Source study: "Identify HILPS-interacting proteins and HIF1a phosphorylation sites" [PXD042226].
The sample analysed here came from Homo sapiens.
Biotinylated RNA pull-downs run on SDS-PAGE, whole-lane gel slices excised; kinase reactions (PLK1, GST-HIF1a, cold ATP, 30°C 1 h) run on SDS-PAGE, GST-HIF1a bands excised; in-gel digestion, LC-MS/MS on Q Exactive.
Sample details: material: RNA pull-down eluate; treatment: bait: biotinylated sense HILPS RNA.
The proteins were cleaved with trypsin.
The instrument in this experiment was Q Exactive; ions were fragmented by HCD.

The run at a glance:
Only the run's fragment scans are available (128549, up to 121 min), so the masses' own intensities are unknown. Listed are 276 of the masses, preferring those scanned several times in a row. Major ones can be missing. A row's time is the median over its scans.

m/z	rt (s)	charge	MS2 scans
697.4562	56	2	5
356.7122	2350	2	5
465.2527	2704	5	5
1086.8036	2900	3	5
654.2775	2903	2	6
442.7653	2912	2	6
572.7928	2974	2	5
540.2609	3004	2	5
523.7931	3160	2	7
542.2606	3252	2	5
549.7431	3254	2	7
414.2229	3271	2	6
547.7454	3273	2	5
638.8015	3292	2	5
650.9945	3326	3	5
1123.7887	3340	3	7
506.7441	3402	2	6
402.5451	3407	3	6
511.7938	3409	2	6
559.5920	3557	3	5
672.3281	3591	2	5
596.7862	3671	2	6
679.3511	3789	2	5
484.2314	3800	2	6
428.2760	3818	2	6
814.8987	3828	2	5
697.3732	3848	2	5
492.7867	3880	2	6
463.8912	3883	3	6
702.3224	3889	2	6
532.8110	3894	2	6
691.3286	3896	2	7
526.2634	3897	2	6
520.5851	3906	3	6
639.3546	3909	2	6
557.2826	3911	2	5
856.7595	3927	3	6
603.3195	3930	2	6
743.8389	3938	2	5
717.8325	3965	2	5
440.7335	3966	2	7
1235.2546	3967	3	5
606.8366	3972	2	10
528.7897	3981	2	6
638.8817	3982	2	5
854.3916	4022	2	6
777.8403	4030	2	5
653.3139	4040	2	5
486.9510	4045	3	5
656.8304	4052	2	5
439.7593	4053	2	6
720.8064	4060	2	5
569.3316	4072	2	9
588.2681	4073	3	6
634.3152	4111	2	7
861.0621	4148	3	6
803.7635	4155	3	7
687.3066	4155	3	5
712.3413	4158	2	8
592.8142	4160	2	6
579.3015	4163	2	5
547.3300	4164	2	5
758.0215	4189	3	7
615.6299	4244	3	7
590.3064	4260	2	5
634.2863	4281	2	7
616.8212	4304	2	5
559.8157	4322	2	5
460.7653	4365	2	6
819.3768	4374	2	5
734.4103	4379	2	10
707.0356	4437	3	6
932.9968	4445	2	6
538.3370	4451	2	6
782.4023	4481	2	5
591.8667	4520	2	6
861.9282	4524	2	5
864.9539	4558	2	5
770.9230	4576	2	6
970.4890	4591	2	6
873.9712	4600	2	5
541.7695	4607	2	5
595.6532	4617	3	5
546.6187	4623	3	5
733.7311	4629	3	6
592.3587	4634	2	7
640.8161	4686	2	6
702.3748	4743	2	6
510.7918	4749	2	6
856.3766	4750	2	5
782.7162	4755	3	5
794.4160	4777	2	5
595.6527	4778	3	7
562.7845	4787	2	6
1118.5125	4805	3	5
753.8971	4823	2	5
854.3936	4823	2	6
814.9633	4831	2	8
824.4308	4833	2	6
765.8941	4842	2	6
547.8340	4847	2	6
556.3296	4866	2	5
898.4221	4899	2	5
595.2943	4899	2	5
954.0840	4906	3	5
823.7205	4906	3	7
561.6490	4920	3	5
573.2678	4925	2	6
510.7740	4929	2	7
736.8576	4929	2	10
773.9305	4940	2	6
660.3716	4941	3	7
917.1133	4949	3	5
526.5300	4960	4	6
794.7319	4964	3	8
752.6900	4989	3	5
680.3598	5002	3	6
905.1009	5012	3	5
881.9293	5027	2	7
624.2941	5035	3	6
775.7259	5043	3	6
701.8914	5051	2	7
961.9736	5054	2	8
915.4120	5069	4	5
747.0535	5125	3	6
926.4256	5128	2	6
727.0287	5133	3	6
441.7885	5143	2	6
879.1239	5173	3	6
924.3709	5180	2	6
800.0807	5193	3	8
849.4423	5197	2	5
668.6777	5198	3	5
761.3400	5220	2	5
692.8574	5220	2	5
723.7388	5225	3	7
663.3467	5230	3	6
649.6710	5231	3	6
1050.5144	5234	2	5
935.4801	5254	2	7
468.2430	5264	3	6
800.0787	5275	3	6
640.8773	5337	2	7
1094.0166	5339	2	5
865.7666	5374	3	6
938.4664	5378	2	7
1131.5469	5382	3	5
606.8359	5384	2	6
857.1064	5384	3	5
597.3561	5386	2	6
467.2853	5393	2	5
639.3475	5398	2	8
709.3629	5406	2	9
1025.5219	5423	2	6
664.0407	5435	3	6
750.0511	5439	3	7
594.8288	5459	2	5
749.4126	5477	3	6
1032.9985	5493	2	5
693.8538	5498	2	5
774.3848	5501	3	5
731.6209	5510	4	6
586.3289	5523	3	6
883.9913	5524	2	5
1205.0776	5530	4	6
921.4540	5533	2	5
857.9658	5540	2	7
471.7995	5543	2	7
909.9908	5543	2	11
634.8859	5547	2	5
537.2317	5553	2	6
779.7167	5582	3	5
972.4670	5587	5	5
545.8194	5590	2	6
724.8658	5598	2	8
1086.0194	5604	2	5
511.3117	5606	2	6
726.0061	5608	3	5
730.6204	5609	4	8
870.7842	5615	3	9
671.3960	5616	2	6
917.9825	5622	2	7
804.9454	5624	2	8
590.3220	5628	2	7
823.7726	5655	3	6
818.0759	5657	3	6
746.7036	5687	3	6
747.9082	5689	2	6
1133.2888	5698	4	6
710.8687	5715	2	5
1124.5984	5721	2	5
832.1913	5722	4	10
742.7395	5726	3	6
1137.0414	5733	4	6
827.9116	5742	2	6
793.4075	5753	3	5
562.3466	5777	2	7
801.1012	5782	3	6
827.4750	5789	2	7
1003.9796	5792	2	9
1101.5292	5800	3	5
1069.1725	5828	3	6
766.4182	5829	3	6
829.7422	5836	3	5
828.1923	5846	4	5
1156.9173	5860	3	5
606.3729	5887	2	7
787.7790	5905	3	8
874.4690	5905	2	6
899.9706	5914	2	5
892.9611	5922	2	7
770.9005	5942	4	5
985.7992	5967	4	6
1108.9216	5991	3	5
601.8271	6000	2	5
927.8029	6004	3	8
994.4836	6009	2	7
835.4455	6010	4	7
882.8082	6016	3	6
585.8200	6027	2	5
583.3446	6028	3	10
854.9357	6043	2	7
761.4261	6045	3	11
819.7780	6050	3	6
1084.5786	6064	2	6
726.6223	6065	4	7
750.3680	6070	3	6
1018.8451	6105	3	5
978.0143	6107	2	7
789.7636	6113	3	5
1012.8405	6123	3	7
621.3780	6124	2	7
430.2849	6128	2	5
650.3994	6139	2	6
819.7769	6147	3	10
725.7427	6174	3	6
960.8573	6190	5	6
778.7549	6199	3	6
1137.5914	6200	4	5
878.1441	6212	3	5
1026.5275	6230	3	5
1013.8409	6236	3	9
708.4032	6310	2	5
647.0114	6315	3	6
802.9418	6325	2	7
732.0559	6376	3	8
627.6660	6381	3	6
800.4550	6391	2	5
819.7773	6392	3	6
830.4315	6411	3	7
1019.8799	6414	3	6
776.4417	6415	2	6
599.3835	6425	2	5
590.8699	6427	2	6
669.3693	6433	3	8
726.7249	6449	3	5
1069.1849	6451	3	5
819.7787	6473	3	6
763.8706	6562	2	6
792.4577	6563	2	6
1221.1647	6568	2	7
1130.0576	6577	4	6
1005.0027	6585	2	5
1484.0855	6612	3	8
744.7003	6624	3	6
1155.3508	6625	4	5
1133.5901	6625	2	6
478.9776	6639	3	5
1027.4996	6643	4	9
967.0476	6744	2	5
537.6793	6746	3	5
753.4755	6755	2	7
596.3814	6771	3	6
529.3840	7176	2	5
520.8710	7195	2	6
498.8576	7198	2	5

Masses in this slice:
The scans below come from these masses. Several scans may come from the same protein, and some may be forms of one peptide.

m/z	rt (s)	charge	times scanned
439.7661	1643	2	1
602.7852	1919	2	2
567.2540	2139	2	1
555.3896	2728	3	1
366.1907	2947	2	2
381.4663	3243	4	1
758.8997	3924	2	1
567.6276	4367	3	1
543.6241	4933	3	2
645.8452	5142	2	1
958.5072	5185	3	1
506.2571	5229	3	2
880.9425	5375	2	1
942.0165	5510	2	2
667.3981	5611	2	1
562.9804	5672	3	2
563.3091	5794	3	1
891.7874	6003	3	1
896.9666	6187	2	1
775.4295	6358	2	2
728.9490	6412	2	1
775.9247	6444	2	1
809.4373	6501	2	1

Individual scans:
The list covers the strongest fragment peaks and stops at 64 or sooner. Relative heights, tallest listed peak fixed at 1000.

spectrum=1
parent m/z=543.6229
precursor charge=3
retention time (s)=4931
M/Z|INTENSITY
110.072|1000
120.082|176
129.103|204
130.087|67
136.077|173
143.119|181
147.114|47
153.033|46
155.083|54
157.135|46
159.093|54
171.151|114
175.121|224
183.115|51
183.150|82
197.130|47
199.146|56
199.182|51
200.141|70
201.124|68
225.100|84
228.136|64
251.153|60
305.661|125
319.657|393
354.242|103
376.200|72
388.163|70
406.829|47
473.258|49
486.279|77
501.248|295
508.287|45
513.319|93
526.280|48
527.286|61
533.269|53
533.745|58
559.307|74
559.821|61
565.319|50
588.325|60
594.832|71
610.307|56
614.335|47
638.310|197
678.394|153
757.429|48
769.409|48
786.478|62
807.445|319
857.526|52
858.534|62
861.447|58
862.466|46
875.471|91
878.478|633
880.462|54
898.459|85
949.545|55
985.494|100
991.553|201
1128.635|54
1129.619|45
Candidate: HSYLHLAENYLIR
Reliability: 99%
Protein: Ubiquitin-like modifier-activating enzyme 7 (UBA7, P41226)
Assigned peaks:
m/z 110.07: H immonium
m/z 136.08: Y immonium
m/z 175.12: y1
m/z 225.10: b2
m/z 251.15: int. LH
m/z 319.66: b5^2+
m/z 376.20: b6^2+
m/z 388.16: b3
m/z 501.25: b4
m/z 533.27: b9^2+
m/z 638.31: b5
m/z 678.39: y5
m/z 807.45: y6
m/z 861.45: y7-17
m/z 878.48: y7
m/z 991.55: y8
m/z 1128.64: y9

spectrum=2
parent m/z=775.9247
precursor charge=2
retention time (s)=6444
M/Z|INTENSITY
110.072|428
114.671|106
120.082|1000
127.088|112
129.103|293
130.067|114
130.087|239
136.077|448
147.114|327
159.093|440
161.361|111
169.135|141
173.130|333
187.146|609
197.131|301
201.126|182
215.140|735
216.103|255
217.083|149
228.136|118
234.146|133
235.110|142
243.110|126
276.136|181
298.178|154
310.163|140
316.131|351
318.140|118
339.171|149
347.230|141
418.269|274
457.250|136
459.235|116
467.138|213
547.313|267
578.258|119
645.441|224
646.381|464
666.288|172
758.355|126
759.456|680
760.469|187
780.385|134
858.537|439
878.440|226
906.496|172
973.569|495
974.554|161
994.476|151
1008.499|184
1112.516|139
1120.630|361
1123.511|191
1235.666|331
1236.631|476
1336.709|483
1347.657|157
Candidate: LTTDFN[+0.9840]VIVEALSK
Reliability: 99%
Protein: Lupus La protein (SSB, P05455)
Assigned peaks:
m/z 120.08: F immonium
m/z 129.10: y1-18
m/z 130.09: y1-17
m/z 147.11: y1
m/z 173.13: int. LS-28
m/z 187.15: a2
m/z 197.13: b2-18
m/z 201.13: int. LS
m/z 215.14: b2
m/z 217.08: int. TD
m/z 234.15: y2
m/z 298.18: b3-18
m/z 347.23: y3
m/z 418.27: y4
m/z 547.31: y5
m/z 646.38: y6
m/z 858.54: y8
m/z 973.57: y9
m/z 1120.63: y10
m/z 1235.67: y11
m/z 1336.71: y12

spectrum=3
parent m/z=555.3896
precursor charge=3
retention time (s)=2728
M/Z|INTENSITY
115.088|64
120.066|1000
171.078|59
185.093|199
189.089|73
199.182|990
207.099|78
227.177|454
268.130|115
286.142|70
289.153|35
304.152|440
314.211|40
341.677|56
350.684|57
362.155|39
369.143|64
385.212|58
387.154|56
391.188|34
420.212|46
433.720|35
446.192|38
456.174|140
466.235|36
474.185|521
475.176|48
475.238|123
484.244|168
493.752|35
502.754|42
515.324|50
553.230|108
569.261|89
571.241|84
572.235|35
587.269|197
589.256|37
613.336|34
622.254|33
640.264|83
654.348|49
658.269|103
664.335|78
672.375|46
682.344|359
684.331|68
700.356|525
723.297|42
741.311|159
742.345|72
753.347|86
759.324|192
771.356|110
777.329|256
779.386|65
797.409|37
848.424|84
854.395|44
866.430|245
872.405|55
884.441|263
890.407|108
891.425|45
Candidate: no confident match

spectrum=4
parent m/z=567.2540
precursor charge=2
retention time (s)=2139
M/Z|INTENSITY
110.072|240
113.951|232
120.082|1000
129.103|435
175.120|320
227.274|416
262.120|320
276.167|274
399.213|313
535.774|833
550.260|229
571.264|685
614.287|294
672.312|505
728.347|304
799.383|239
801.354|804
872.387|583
Candidate: GGFAETGDHSR
Reliability: 99%
Protein: G patch domain-containing protein 2 (GPATCH2, Q9NW75)
Assigned peaks:
m/z 110.07: H immonium
m/z 120.08: F immonium
m/z 175.12: y1
m/z 262.12: b3
m/z 399.21: y3
m/z 571.26: y5
m/z 672.31: y6
m/z 801.35: y7
m/z 872.39: y8

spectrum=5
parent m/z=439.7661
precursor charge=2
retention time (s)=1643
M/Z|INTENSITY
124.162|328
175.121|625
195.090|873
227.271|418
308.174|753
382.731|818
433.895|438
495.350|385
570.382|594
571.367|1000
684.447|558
Candidate: HGIPKAAGK
Reliability: 90%
Protein: Tigger transposable element-derived protein 2 (TIGD2, Q4W5G0)
Assigned peaks:
m/z 195.09: b2
m/z 308.17: b3
m/z 571.37: y6
m/z 684.45: y7

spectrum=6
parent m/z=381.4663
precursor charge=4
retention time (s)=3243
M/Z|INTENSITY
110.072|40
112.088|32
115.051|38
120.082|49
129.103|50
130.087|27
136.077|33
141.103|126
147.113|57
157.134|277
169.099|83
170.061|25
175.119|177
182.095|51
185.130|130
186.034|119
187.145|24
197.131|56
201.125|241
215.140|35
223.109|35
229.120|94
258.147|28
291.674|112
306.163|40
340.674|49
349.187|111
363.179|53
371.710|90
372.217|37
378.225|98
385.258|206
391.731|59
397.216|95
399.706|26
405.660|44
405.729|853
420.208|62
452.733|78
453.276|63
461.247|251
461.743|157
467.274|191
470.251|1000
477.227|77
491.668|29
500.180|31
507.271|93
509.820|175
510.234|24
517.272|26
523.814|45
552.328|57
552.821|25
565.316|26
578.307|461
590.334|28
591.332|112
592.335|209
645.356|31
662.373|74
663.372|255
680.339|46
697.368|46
Candidate: LR[+28.0313]GPGGPRGGLGGGMR
Reliability: 20%
Lower-ranked matches: LRGPGGPR[+28.0313]GGLGGGMR, 20%; something unlisted, 60%
Protein: Ras GTPase-activating protein-binding protein 1 (G3BP1, Q13283), if the peptide is right
Assigned peaks, taking the likeliest candidate:
m/z 112.09: R-17 immonium
m/z 141.10: b2-17^2+
m/z 175.12: y1
m/z 182.10: y3^2+
m/z 306.16: y2
m/z 363.18: y3
m/z 420.21: y4
m/z 467.27: b10^2+
m/z 477.23: y5
m/z 523.81: b11^2+
m/z 552.33: b12^2+

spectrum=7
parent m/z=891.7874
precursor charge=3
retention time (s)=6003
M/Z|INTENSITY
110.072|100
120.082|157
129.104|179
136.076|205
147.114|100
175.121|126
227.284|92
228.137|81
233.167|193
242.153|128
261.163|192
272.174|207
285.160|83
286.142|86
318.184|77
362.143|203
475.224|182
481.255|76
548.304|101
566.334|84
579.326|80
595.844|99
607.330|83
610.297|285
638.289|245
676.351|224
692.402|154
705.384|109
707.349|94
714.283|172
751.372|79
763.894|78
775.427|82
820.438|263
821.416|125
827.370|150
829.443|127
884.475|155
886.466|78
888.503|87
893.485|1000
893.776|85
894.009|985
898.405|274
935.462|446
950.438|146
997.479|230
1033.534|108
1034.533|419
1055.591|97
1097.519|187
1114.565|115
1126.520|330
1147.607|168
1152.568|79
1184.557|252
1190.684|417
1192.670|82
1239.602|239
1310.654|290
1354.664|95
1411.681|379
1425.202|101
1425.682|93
Candidate: no reliable match

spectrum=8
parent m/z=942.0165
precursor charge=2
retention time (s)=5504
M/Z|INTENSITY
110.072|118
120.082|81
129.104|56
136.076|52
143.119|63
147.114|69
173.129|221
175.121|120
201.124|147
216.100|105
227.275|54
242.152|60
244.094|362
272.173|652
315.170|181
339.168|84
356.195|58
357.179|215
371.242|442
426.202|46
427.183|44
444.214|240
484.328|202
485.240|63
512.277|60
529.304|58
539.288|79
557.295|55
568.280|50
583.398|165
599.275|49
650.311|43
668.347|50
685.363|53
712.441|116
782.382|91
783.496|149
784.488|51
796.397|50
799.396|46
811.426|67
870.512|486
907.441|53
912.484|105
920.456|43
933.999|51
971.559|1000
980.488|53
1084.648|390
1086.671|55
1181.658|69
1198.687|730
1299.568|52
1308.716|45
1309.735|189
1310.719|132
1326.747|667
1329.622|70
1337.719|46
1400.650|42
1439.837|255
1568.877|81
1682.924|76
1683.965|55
Candidate: TVNELQNLTSAEVIVPR
Reliability: 99%
Protein: Insulin-like growth factor 2 mRNA-binding protein 2 (IGF2BP2, Q9Y6M1)
Assigned peaks:
m/z 173.13: a2
m/z 175.12: y1
m/z 201.12: b2
m/z 216.10: int. NE-28
m/z 242.15: int. LQ
m/z 244.09: int. NE
m/z 272.17: y2
m/z 315.17: b3
m/z 339.17: int. NEL-18
m/z 356.20: int. LQN
m/z 357.18: int. NEL
m/z 371.24: y3
m/z 426.20: b4-18
m/z 427.18: b4-17
m/z 444.21: b4
m/z 484.33: y4
m/z 485.24: int. NELQ
m/z 529.30: a5
m/z 539.29: b5-18
m/z 557.30: b5
m/z 583.40: y5
m/z 685.36: b6
m/z 712.44: y6
m/z 782.38: b7-17
m/z 799.40: b7
m/z 870.51: y8
m/z 912.48: b8
m/z 971.56: y9
m/z 1084.65: y10
m/z 1181.66: y11-17
m/z 1198.69: y11
m/z 1309.74: y12-17
m/z 1326.75: y12
m/z 1439.84: y13
m/z 1568.88: y14
m/z 1682.92: y15

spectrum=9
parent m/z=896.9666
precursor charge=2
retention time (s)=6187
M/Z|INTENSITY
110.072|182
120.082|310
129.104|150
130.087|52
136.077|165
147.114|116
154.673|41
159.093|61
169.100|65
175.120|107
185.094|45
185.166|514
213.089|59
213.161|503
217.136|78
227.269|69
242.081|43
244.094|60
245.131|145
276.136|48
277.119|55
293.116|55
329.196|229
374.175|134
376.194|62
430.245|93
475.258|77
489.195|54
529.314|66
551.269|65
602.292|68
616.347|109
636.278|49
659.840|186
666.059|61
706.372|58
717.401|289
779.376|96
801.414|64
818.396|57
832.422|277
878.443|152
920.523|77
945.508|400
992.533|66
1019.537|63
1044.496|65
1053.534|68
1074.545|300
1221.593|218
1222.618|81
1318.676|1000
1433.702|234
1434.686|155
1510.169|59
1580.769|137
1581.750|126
Candidate: VLFDPFELDTSVTPGR
Reliability: 99%
Protein: Periodic tryptophan protein 2 homolog (PWP2, Q15269)
Assigned peaks:
m/z 120.08: F immonium
m/z 175.12: y1
m/z 185.09: int. DP-28
m/z 185.17: a2
m/z 213.09: int. DP
m/z 213.16: b2
m/z 217.14: int. PF-28
m/z 245.13: int. PF
m/z 277.12: int. FE
m/z 329.20: y3
m/z 374.18: int. PFE
m/z 430.25: y4
m/z 475.26: b4
m/z 529.31: y5
m/z 616.35: y6
m/z 659.84: y12^2+
m/z 717.40: y7
m/z 832.42: y8
m/z 945.51: y9
m/z 1074.55: y10
m/z 1318.68: y12
m/z 1433.70: y13
m/z 1580.77: y14

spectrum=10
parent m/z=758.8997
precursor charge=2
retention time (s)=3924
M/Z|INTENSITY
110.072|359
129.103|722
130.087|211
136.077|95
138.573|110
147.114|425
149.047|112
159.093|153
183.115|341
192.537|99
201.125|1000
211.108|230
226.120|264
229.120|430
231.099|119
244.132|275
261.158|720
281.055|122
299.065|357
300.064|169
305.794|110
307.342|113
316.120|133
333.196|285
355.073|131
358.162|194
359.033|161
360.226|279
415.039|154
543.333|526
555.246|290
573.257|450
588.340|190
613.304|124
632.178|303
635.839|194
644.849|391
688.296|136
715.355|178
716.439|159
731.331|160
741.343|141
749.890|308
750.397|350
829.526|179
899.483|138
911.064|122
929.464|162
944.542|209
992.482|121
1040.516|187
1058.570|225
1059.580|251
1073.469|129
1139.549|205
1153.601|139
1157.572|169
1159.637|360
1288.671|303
Candidate: EVQ[+0.9840]TNDLKEVVNK
Reliability: 98%
Protein: Small ribosomal subunit protein eS1 (RPS3A, P61247)
Assigned peaks:
m/z 129.10: y1-18
m/z 130.09: y1-17
m/z 147.11: y1
m/z 201.13: a2
m/z 211.11: b2-18
m/z 229.12: b2
m/z 231.10: int. Q[+0.9840]T
m/z 244.13: y2-17
m/z 261.16: y2
m/z 358.16: b3
m/z 360.23: y3
m/z 555.25: b5-18
m/z 573.26: b5
m/z 588.34: y5
m/z 635.84: y11-18^2+
m/z 644.85: y11^2+
m/z 688.30: b6
m/z 716.44: y6
m/z 749.89: p-18^2+
m/z 750.40: p-17^2+
m/z 829.53: y7
m/z 929.46: b8
m/z 944.54: y8
m/z 1040.52: b9-18
m/z 1139.55: b10-18
m/z 1157.57: b10
m/z 1159.64: y10
m/z 1288.67: y11

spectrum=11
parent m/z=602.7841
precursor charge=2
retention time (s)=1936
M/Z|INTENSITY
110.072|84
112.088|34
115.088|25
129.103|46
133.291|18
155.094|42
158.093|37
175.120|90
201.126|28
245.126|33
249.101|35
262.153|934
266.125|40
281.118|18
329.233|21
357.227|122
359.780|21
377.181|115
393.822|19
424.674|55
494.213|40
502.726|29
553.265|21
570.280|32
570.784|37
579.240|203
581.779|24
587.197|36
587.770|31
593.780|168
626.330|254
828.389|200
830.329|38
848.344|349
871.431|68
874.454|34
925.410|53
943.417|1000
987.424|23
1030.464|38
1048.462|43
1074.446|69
Candidate: ISRPGDSDDSR
Reliability: 99%
Protein: Heterogeneous nuclear ribonucleoprotein L (HNRNPL, P14866)
Assigned peaks:
m/z 112.09: R-17 immonium
m/z 158.09: y1-17
m/z 175.12: y1
m/z 201.13: b2
m/z 245.13: y2-17
m/z 262.15: y2
m/z 281.12: y5-18^2+
m/z 329.23: a3
m/z 357.23: b3
m/z 377.18: y3
m/z 424.67: y8^2+
m/z 494.21: y9-17^2+
m/z 502.73: y9^2+
m/z 579.24: y5
m/z 587.20: int. PGDSDD
m/z 593.78: p-18^2+
m/z 626.33: b6
m/z 828.39: b8
m/z 830.33: y8-18
m/z 848.34: y8
m/z 925.41: b9-18
m/z 943.42: b9
m/z 987.42: y9-17
m/z 1074.45: y10-17

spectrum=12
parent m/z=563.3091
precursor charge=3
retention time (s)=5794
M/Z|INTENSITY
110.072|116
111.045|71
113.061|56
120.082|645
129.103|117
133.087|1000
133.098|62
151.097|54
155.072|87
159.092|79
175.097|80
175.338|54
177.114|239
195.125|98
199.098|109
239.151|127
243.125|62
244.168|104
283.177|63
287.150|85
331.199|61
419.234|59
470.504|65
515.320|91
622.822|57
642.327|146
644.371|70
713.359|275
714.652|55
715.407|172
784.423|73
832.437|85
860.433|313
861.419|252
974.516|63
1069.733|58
Candidate: RQELDAFLAQ[+0.9840]ALSPK
Reliability: 98%
Protein: Constitutive coactivator of PPAR-gamma-like protein 1 (FAM120A, Q9NZB2)
Assigned peaks:
m/z 120.08: F immonium
m/z 129.10: y1-18
m/z 199.10: b3-17^2+
m/z 244.17: y2
m/z 331.20: y3
m/z 515.32: y5
m/z 622.82: b11^2+
m/z 642.33: b5
m/z 644.37: y6
m/z 713.36: b6
m/z 715.41: y7
m/z 832.44: a7
m/z 860.43: b7

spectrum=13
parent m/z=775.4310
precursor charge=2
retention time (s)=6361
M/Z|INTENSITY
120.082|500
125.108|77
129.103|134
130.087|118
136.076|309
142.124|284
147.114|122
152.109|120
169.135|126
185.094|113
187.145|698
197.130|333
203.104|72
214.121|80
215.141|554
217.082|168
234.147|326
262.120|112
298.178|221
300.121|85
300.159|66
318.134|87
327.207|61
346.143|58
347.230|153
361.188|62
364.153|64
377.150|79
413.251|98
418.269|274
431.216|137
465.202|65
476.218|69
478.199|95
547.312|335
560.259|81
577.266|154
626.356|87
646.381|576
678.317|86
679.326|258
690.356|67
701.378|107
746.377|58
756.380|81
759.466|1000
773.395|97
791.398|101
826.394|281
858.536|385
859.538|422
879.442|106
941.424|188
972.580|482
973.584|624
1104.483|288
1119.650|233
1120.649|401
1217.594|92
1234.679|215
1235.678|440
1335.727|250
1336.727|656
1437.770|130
Compared with scan 2, the neutral mass is about 0.99 Da lighter. The peaks in common include scan 2's b2, y1, y2, y3, y4, y5, y6 and y8. Moved by the same mass: that scan's y9 to 972.58, y10 to 1119.65, y11 to 1234.68, y12 to 1335.73.
Candidate: LTTDFNVIVEALSK
Reliability: 99%
Protein: Lupus La protein (SSB, P05455)
Assigned peaks:
m/z 120.08: F immonium
m/z 129.10: y1-18
m/z 130.09: y1-17
m/z 147.11: y1
m/z 185.09: int. TT-18
m/z 187.15: a2
m/z 197.13: b2-18
m/z 203.10: int. TT
m/z 214.12: int. NV
m/z 215.14: b2
m/z 217.08: int. TD
m/z 234.15: y2
m/z 262.12: int. FN
m/z 298.18: b3-18
m/z 300.12: int. TTD-18
m/z 300.16: int. VEA
m/z 318.13: int. TTD
m/z 327.21: int. NVI
m/z 346.14: int. TDF-18
m/z 347.23: y3
m/z 361.19: int. FNV
m/z 364.15: int. TDF
m/z 377.15: int. DFN
m/z 418.27: y4
m/z 431.22: b4
m/z 465.20: int. TTDF
m/z 476.22: int. DFNV
m/z 478.20: int. TDFN
m/z 547.31: y5
m/z 646.38: y6
m/z 759.47: y7
m/z 773.40: b7-18
m/z 791.40: b7
m/z 858.54: y8
m/z 859.54: y8 isotope
m/z 972.58: y9
m/z 1119.65: y10
m/z 1234.68: y11
m/z 1335.73: y12

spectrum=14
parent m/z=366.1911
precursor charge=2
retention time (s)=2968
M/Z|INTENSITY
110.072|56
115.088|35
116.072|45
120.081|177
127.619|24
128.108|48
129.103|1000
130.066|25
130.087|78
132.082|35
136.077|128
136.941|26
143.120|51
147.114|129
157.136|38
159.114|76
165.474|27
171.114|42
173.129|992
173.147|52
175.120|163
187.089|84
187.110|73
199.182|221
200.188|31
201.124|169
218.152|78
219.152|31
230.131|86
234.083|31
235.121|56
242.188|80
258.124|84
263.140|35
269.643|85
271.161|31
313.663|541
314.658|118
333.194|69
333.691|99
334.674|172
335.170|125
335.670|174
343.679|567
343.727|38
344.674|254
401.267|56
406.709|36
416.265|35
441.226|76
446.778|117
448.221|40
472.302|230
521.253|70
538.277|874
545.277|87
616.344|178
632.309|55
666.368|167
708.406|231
Candidate: VSPDGTR
Reliability: 90%
Protein: Dedicator of cytokinesis protein 4 (DOCK4, Q8N1I0) (or a close relative)
Assigned peaks:
m/z 159.11: a2
m/z 175.12: y1
m/z 187.11: b2
m/z 333.19: y3
m/z 448.22: y4
m/z 545.28: y5
m/z 632.31: y6

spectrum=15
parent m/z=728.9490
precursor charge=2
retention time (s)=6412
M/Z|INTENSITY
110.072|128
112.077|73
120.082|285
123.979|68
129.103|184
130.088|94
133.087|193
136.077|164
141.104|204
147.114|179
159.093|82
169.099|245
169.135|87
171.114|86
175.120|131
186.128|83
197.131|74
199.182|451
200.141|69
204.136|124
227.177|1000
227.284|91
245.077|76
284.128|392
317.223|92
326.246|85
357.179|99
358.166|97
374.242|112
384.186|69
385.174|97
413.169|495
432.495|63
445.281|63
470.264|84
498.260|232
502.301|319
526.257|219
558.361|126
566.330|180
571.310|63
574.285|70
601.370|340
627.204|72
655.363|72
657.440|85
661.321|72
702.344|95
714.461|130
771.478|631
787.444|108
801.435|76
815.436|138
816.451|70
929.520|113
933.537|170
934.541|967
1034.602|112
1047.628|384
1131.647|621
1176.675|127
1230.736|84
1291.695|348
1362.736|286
Candidate: ILVPTQ[+0.9840]FVGAIIGK
Reliability: 50%
Lower-ranked matches: LLVPTQ[+0.9840]FVGAIIGK, 50%
Protein: Insulin-like growth factor 2 mRNA-binding protein 2 (IGF2BP2, Q9Y6M1) (or a close relative)
Assigned peaks, taking the likeliest candidate:
m/z 120.08: F immonium
m/z 129.10: y1-18
m/z 130.09: y1-17
m/z 147.11: y1
m/z 199.18: a2
m/z 204.14: y2
m/z 227.18: b2
m/z 317.22: y3
m/z 326.25: b3
m/z 558.36: y6
m/z 566.33: y11^2+
m/z 657.44: y7
m/z 933.54: y9
m/z 1034.60: y10
m/z 1131.65: y11
m/z 1230.74: y12

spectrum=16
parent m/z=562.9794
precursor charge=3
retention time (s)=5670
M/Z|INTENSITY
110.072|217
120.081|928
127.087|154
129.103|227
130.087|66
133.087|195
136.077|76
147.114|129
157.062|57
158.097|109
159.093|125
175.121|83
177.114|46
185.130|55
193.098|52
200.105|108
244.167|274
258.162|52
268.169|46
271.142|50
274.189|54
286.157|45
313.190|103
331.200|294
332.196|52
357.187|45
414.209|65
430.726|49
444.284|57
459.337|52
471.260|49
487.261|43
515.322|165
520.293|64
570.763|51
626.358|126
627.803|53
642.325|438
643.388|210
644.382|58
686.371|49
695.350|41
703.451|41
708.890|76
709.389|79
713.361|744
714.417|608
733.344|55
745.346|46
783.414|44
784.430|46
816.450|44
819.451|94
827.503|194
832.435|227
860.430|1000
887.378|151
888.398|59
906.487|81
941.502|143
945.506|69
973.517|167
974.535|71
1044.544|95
Against scan 12, the neutral mass is about 0.99 Da lighter. Shared peaks include that scan's b5, b6, b7, y2, y3 and y5. Moved by the same mass: that scan's y6 to 643.39, y7 to 714.42.
Candidate: RQELDAFLAQALSPK
Reliability: 99%
Protein: Constitutive coactivator of PPAR-gamma-like protein 1 (FAM120A, Q9NZB2)
Assigned peaks:
m/z 120.08: F immonium
m/z 129.10: y1-18
m/z 130.09: y1-17
m/z 147.11: y1
m/z 185.13: int. LA
m/z 200.11: int. AQ
m/z 244.17: y2
m/z 258.16: y5^2+
m/z 271.14: int. AQA
m/z 313.19: y3-18
m/z 331.20: y3
m/z 332.20: int. AFL
m/z 357.19: b6^2+
m/z 414.21: b3
m/z 444.28: y4
m/z 487.26: b8^2+
m/z 515.32: y5
m/z 626.36: y6-17
m/z 642.33: b5
m/z 643.39: y6
m/z 695.35: b6-18
m/z 713.36: b6
m/z 714.42: y7
m/z 827.50: y8
m/z 832.44: a7
m/z 860.43: b7
m/z 973.52: b8
m/z 1044.54: b9

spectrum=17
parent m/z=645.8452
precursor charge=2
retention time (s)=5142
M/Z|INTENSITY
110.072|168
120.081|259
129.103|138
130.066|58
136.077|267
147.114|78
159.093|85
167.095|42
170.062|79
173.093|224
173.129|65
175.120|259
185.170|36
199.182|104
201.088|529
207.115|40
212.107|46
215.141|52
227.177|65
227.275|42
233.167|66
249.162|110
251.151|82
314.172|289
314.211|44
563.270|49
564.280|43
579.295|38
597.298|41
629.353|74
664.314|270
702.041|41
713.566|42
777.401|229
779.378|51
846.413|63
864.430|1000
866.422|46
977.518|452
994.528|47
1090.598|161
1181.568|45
Candidate: AELLSLTQMER
Reliability: 99%
Protein: Zinc finger protein RFP (TRIM27, P14373)
Assigned peaks:
m/z 173.09: a2
m/z 175.12: y1
m/z 199.18: int. LL-28
m/z 201.09: b2
m/z 215.14: int. LT
m/z 227.18: int. LL
m/z 314.17: b3
m/z 314.21: int. LLS
m/z 563.27: y4
m/z 664.31: y5
m/z 777.40: y6
m/z 846.41: y7-18
m/z 864.43: y7
m/z 977.52: y8
m/z 1090.60: y9

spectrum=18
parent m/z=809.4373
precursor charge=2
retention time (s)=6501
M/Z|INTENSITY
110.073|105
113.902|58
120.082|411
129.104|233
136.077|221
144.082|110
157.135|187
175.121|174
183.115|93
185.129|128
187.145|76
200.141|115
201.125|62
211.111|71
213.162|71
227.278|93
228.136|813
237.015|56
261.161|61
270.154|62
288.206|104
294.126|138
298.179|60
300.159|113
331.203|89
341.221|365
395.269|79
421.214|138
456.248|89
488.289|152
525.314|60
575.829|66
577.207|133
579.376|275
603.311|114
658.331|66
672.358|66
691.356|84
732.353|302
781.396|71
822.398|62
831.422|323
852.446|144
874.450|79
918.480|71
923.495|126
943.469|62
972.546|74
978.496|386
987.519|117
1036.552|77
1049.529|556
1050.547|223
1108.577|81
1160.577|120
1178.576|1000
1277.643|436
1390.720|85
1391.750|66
Candidate: LNLVEAFVEDAELR
Reliability: 90%
Protein: DNA mismatch repair protein Msh2 (MSH2, P43246)
Assigned peaks:
m/z 120.08: F immonium
m/z 175.12: y1
m/z 200.14: a2
m/z 211.11: b2-17
m/z 213.16: int. LV
m/z 228.14: b2
m/z 288.21: y2
m/z 300.16: int. VEA
m/z 341.22: b3
m/z 456.25: int. NLVE
m/z 488.29: y4
m/z 603.31: y5
m/z 732.35: y6
m/z 831.42: y7
m/z 978.50: y8
m/z 1049.53: y9
m/z 1160.58: y10-18
m/z 1178.58: y10
m/z 1277.64: y11
m/z 1390.72: y12

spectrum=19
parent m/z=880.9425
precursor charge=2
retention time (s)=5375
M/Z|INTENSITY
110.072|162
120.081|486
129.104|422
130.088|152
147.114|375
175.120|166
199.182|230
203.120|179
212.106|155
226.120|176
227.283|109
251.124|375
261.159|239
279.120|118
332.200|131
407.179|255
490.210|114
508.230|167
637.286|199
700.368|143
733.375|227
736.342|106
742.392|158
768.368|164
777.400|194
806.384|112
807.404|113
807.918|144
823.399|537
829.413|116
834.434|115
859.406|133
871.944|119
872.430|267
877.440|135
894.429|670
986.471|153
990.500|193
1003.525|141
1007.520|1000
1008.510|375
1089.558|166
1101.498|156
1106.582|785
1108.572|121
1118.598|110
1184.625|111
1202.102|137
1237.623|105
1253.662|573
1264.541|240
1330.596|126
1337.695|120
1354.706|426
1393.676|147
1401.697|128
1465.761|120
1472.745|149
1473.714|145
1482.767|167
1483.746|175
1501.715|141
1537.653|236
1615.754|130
Candidate: FMQTFVLAPEGSVANK with a sodium ion in place of a proton (+21.982 Da) (unlocalised)
Reliability: 90%
Protein: Ras GTPase-activating protein-binding protein 1 (G3BP1, Q13283)
Assigned peaks:
m/z 120.08: F immonium
m/z 129.10: y1-18
m/z 130.09: y1-17
m/z 147.11: y1
m/z 251.12: a2
m/z 261.16: y2
m/z 279.12: b2
m/z 332.20: y3
m/z 407.18: b3
m/z 490.21: b4-18
m/z 508.23: b4
m/z 637.29: b5-18
m/z 733.38: y14-17^2+
m/z 736.34: b6-18
m/z 806.38: y8-17
m/z 807.40: y15^2+
m/z 823.40: y8
m/z 871.94: p-18^2+
m/z 872.43: p-17^2+
m/z 894.43: y9
m/z 990.50: y10-17
m/z 1007.52: y10
m/z 1089.56: y11-17
m/z 1106.58: y11
m/z 1253.66: y12
m/z 1330.60: b12
m/z 1337.70: y13-17
m/z 1354.71: y13
m/z 1465.76: y14-17
m/z 1482.77: y14

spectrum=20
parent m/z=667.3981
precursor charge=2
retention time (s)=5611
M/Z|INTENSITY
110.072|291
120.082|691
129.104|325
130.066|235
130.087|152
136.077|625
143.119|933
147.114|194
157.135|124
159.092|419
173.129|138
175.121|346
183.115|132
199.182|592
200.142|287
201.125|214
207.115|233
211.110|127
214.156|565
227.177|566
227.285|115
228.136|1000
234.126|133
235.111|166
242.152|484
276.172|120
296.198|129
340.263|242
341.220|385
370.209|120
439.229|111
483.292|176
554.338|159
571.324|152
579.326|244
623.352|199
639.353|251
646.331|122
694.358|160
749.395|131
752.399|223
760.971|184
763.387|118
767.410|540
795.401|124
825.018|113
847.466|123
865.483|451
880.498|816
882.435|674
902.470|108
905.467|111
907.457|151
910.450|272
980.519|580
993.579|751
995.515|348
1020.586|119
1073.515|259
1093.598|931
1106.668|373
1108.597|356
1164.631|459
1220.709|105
Candidate: INILLQTYISR
Reliability: 99%
Protein: Activating signal cointegrator 1 complex subunit 3 (ASCC3, Q8N3C0)
Assigned peaks:
m/z 136.08: Y immonium
m/z 175.12: y1
m/z 200.14: a2
m/z 211.11: b2-17
m/z 228.14: b2
m/z 340.26: int. ILL
m/z 341.22: b3
m/z 639.35: y5
m/z 749.40: y6-18
m/z 767.41: y6
m/z 880.50: y7
m/z 993.58: y8
m/z 1106.67: y9
m/z 1220.71: y10

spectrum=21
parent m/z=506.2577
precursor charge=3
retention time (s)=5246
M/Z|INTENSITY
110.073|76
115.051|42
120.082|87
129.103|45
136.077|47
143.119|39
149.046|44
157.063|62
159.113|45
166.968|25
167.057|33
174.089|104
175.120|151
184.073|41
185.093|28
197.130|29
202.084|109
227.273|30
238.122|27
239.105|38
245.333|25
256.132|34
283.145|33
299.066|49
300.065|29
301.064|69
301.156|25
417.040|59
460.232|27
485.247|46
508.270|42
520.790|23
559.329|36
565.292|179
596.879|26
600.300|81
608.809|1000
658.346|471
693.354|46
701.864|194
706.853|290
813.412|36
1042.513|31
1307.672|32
Candidate: [+57.0215]-GSVHSVSFSPDGRK
Reliability: 30%
Lower-ranked matches: something unlisted, 70%
Protein: Periodic tryptophan protein 2 homolog (PWP2, Q15269), if the peptide is right
Assigned peaks:
m/z 110.07: H immonium
m/z 115.05: b1
m/z 120.08: F immonium
m/z 129.10: y1-18
m/z 174.09: a2
m/z 184.07: b2-18
m/z 185.09: int. SP
m/z 202.08: b2
m/z 283.15: b3-18
m/z 301.16: b3
m/z 600.30: y11-17^2+
m/z 608.81: y11^2+
m/z 658.35: y12^2+
m/z 693.35: y13-17^2+
m/z 701.86: y13^2+
m/z 1042.51: b10

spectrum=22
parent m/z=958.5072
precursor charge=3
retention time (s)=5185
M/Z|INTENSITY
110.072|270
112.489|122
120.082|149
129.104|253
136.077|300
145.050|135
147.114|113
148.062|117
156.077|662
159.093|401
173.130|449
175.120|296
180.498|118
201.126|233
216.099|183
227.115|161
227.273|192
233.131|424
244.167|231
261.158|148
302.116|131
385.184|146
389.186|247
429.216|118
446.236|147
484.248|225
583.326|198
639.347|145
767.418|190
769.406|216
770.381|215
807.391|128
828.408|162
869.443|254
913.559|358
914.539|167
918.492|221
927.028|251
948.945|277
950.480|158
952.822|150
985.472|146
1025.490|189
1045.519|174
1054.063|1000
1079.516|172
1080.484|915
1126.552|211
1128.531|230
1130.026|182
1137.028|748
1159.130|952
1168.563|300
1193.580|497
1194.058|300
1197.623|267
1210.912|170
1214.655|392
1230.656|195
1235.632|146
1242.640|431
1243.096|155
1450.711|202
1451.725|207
Candidate: SQGGVQPIPSQGGKLEIAGTVVGHWAGSR
Reliability: 90%
Protein: Constitutive coactivator of PPAR-gamma-like protein 1 (FAM120A, Q9NZB2)
Assigned peaks:
m/z 110.07: H immonium
m/z 159.09: W immonium
m/z 175.12: y1
m/z 216.10: b2
m/z 429.22: b5
m/z 767.42: b8
m/z 770.38: y7
m/z 869.44: y8
m/z 952.82: p-17^3+
m/z 1054.06: y21^2+
m/z 1159.13: y23^2+
m/z 1193.58: b13
m/z 1197.62: y12
m/z 1214.66: y24-17^2+
m/z 1242.64: b25^2+

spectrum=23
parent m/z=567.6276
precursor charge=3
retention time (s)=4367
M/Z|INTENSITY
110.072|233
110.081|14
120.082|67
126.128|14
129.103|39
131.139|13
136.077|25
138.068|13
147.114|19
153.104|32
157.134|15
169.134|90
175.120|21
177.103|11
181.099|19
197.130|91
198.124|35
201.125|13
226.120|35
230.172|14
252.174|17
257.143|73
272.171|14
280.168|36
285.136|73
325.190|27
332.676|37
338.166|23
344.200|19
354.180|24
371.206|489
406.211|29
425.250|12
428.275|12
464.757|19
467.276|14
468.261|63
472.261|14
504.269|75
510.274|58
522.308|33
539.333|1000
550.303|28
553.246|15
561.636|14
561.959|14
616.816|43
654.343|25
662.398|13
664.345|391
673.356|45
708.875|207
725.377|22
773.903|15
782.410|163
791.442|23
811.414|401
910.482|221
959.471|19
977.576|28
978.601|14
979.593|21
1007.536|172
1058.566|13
Candidate: HFAINAAFSANERPR
Reliability: 99%
Protein: MSL complex subunit 3 (MSL3, Q8N5Y2)
Assigned peaks:
m/z 110.07: H immonium
m/z 120.08: F immonium
m/z 175.12: y1
m/z 257.14: a2
m/z 272.17: y2
m/z 285.14: b2
m/z 338.17: b3-18
m/z 406.21: y7-18^2+
m/z 428.28: y3
m/z 561.96: p-17^3+
m/z 616.82: y11^2+
m/z 654.34: b6
m/z 664.35: y12-18^2+
m/z 673.36: y12^2+
m/z 708.88: y13^2+
m/z 725.38: b7
m/z 773.90: y14-17^2+
m/z 782.41: y14^2+
m/z 811.41: y7-18
m/z 959.47: b9

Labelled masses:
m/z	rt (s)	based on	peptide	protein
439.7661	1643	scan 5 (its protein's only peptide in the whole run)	HGIPKAAGK	TIGD2 (rests on one peptide)
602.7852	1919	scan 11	ISRPGDSDDSR	HNRNPL
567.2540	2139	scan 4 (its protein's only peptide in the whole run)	GGFAETGDHSR	GPATCH2 (rests on one peptide)
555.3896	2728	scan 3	unlabelled	-
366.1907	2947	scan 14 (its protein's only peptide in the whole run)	VSPDGTR	DOCK4 (or a close relative) (rests on one peptide)
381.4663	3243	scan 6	LR[+28.0313]GPGGPRGGLGGGMR (only a guess)	G3BP1, if the peptide is right
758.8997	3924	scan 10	EVQ[+0.9840]TNDLKEVVNK	RPS3A
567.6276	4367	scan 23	HFAINAAFSANERPR	MSL3
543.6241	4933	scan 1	HSYLHLAENYLIR	UBA7
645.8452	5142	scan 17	AELLSLTQMER	TRIM27
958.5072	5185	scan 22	SQGGVQPIPSQGGKLEIAGTVVGHWAGSR	FAM120A
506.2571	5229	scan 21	[+57.0215]-GSVHSVSFSPDGRK (only a guess)	PWP2, if the peptide is right
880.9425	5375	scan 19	FMQTFVLAPEGSVANK and a sodium ion in place of a proton (+21.982 Da), position not fixed by the fragments	G3BP1
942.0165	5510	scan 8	TVNELQNLTSAEVIVPR	IGF2BP2
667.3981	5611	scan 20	INILLQTYISR	ASCC3
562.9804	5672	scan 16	RQELDAFLAQALSPK	FAM120A
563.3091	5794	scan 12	RQELDAFLAQ[+0.9840]ALSPK	FAM120A
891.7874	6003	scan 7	unlabelled	-
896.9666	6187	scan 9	VLFDPFELDTSVTPGR	PWP2
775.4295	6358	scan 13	LTTDFNVIVEALSK	SSB
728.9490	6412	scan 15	ILVPTQ[+0.9840]FVGAIIGK (I or L uncertain)	IGF2BP2 (or a close relative)
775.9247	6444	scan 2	LTTDFN[+0.9840]VIVEALSK	SSB
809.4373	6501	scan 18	LNLVEAFVEDAELR	MSH2

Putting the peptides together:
- Scans 8 and 15: 2 peptides of Insulin-like growth factor 2 mRNA-binding protein 2 (IGF2BP2, Q9Y6M1). These scans cover residues 198-211 and 531-547 of its 599 residues. 1 of the peptides could also come from a close relative.
- Scans 12, 16 and 22: 2 peptides of Constitutive coactivator of PPAR-gamma-like protein 1 (FAM120A, Q9NZB2). These scans cover residues 733-747 and 933-961 of its 1118 residues.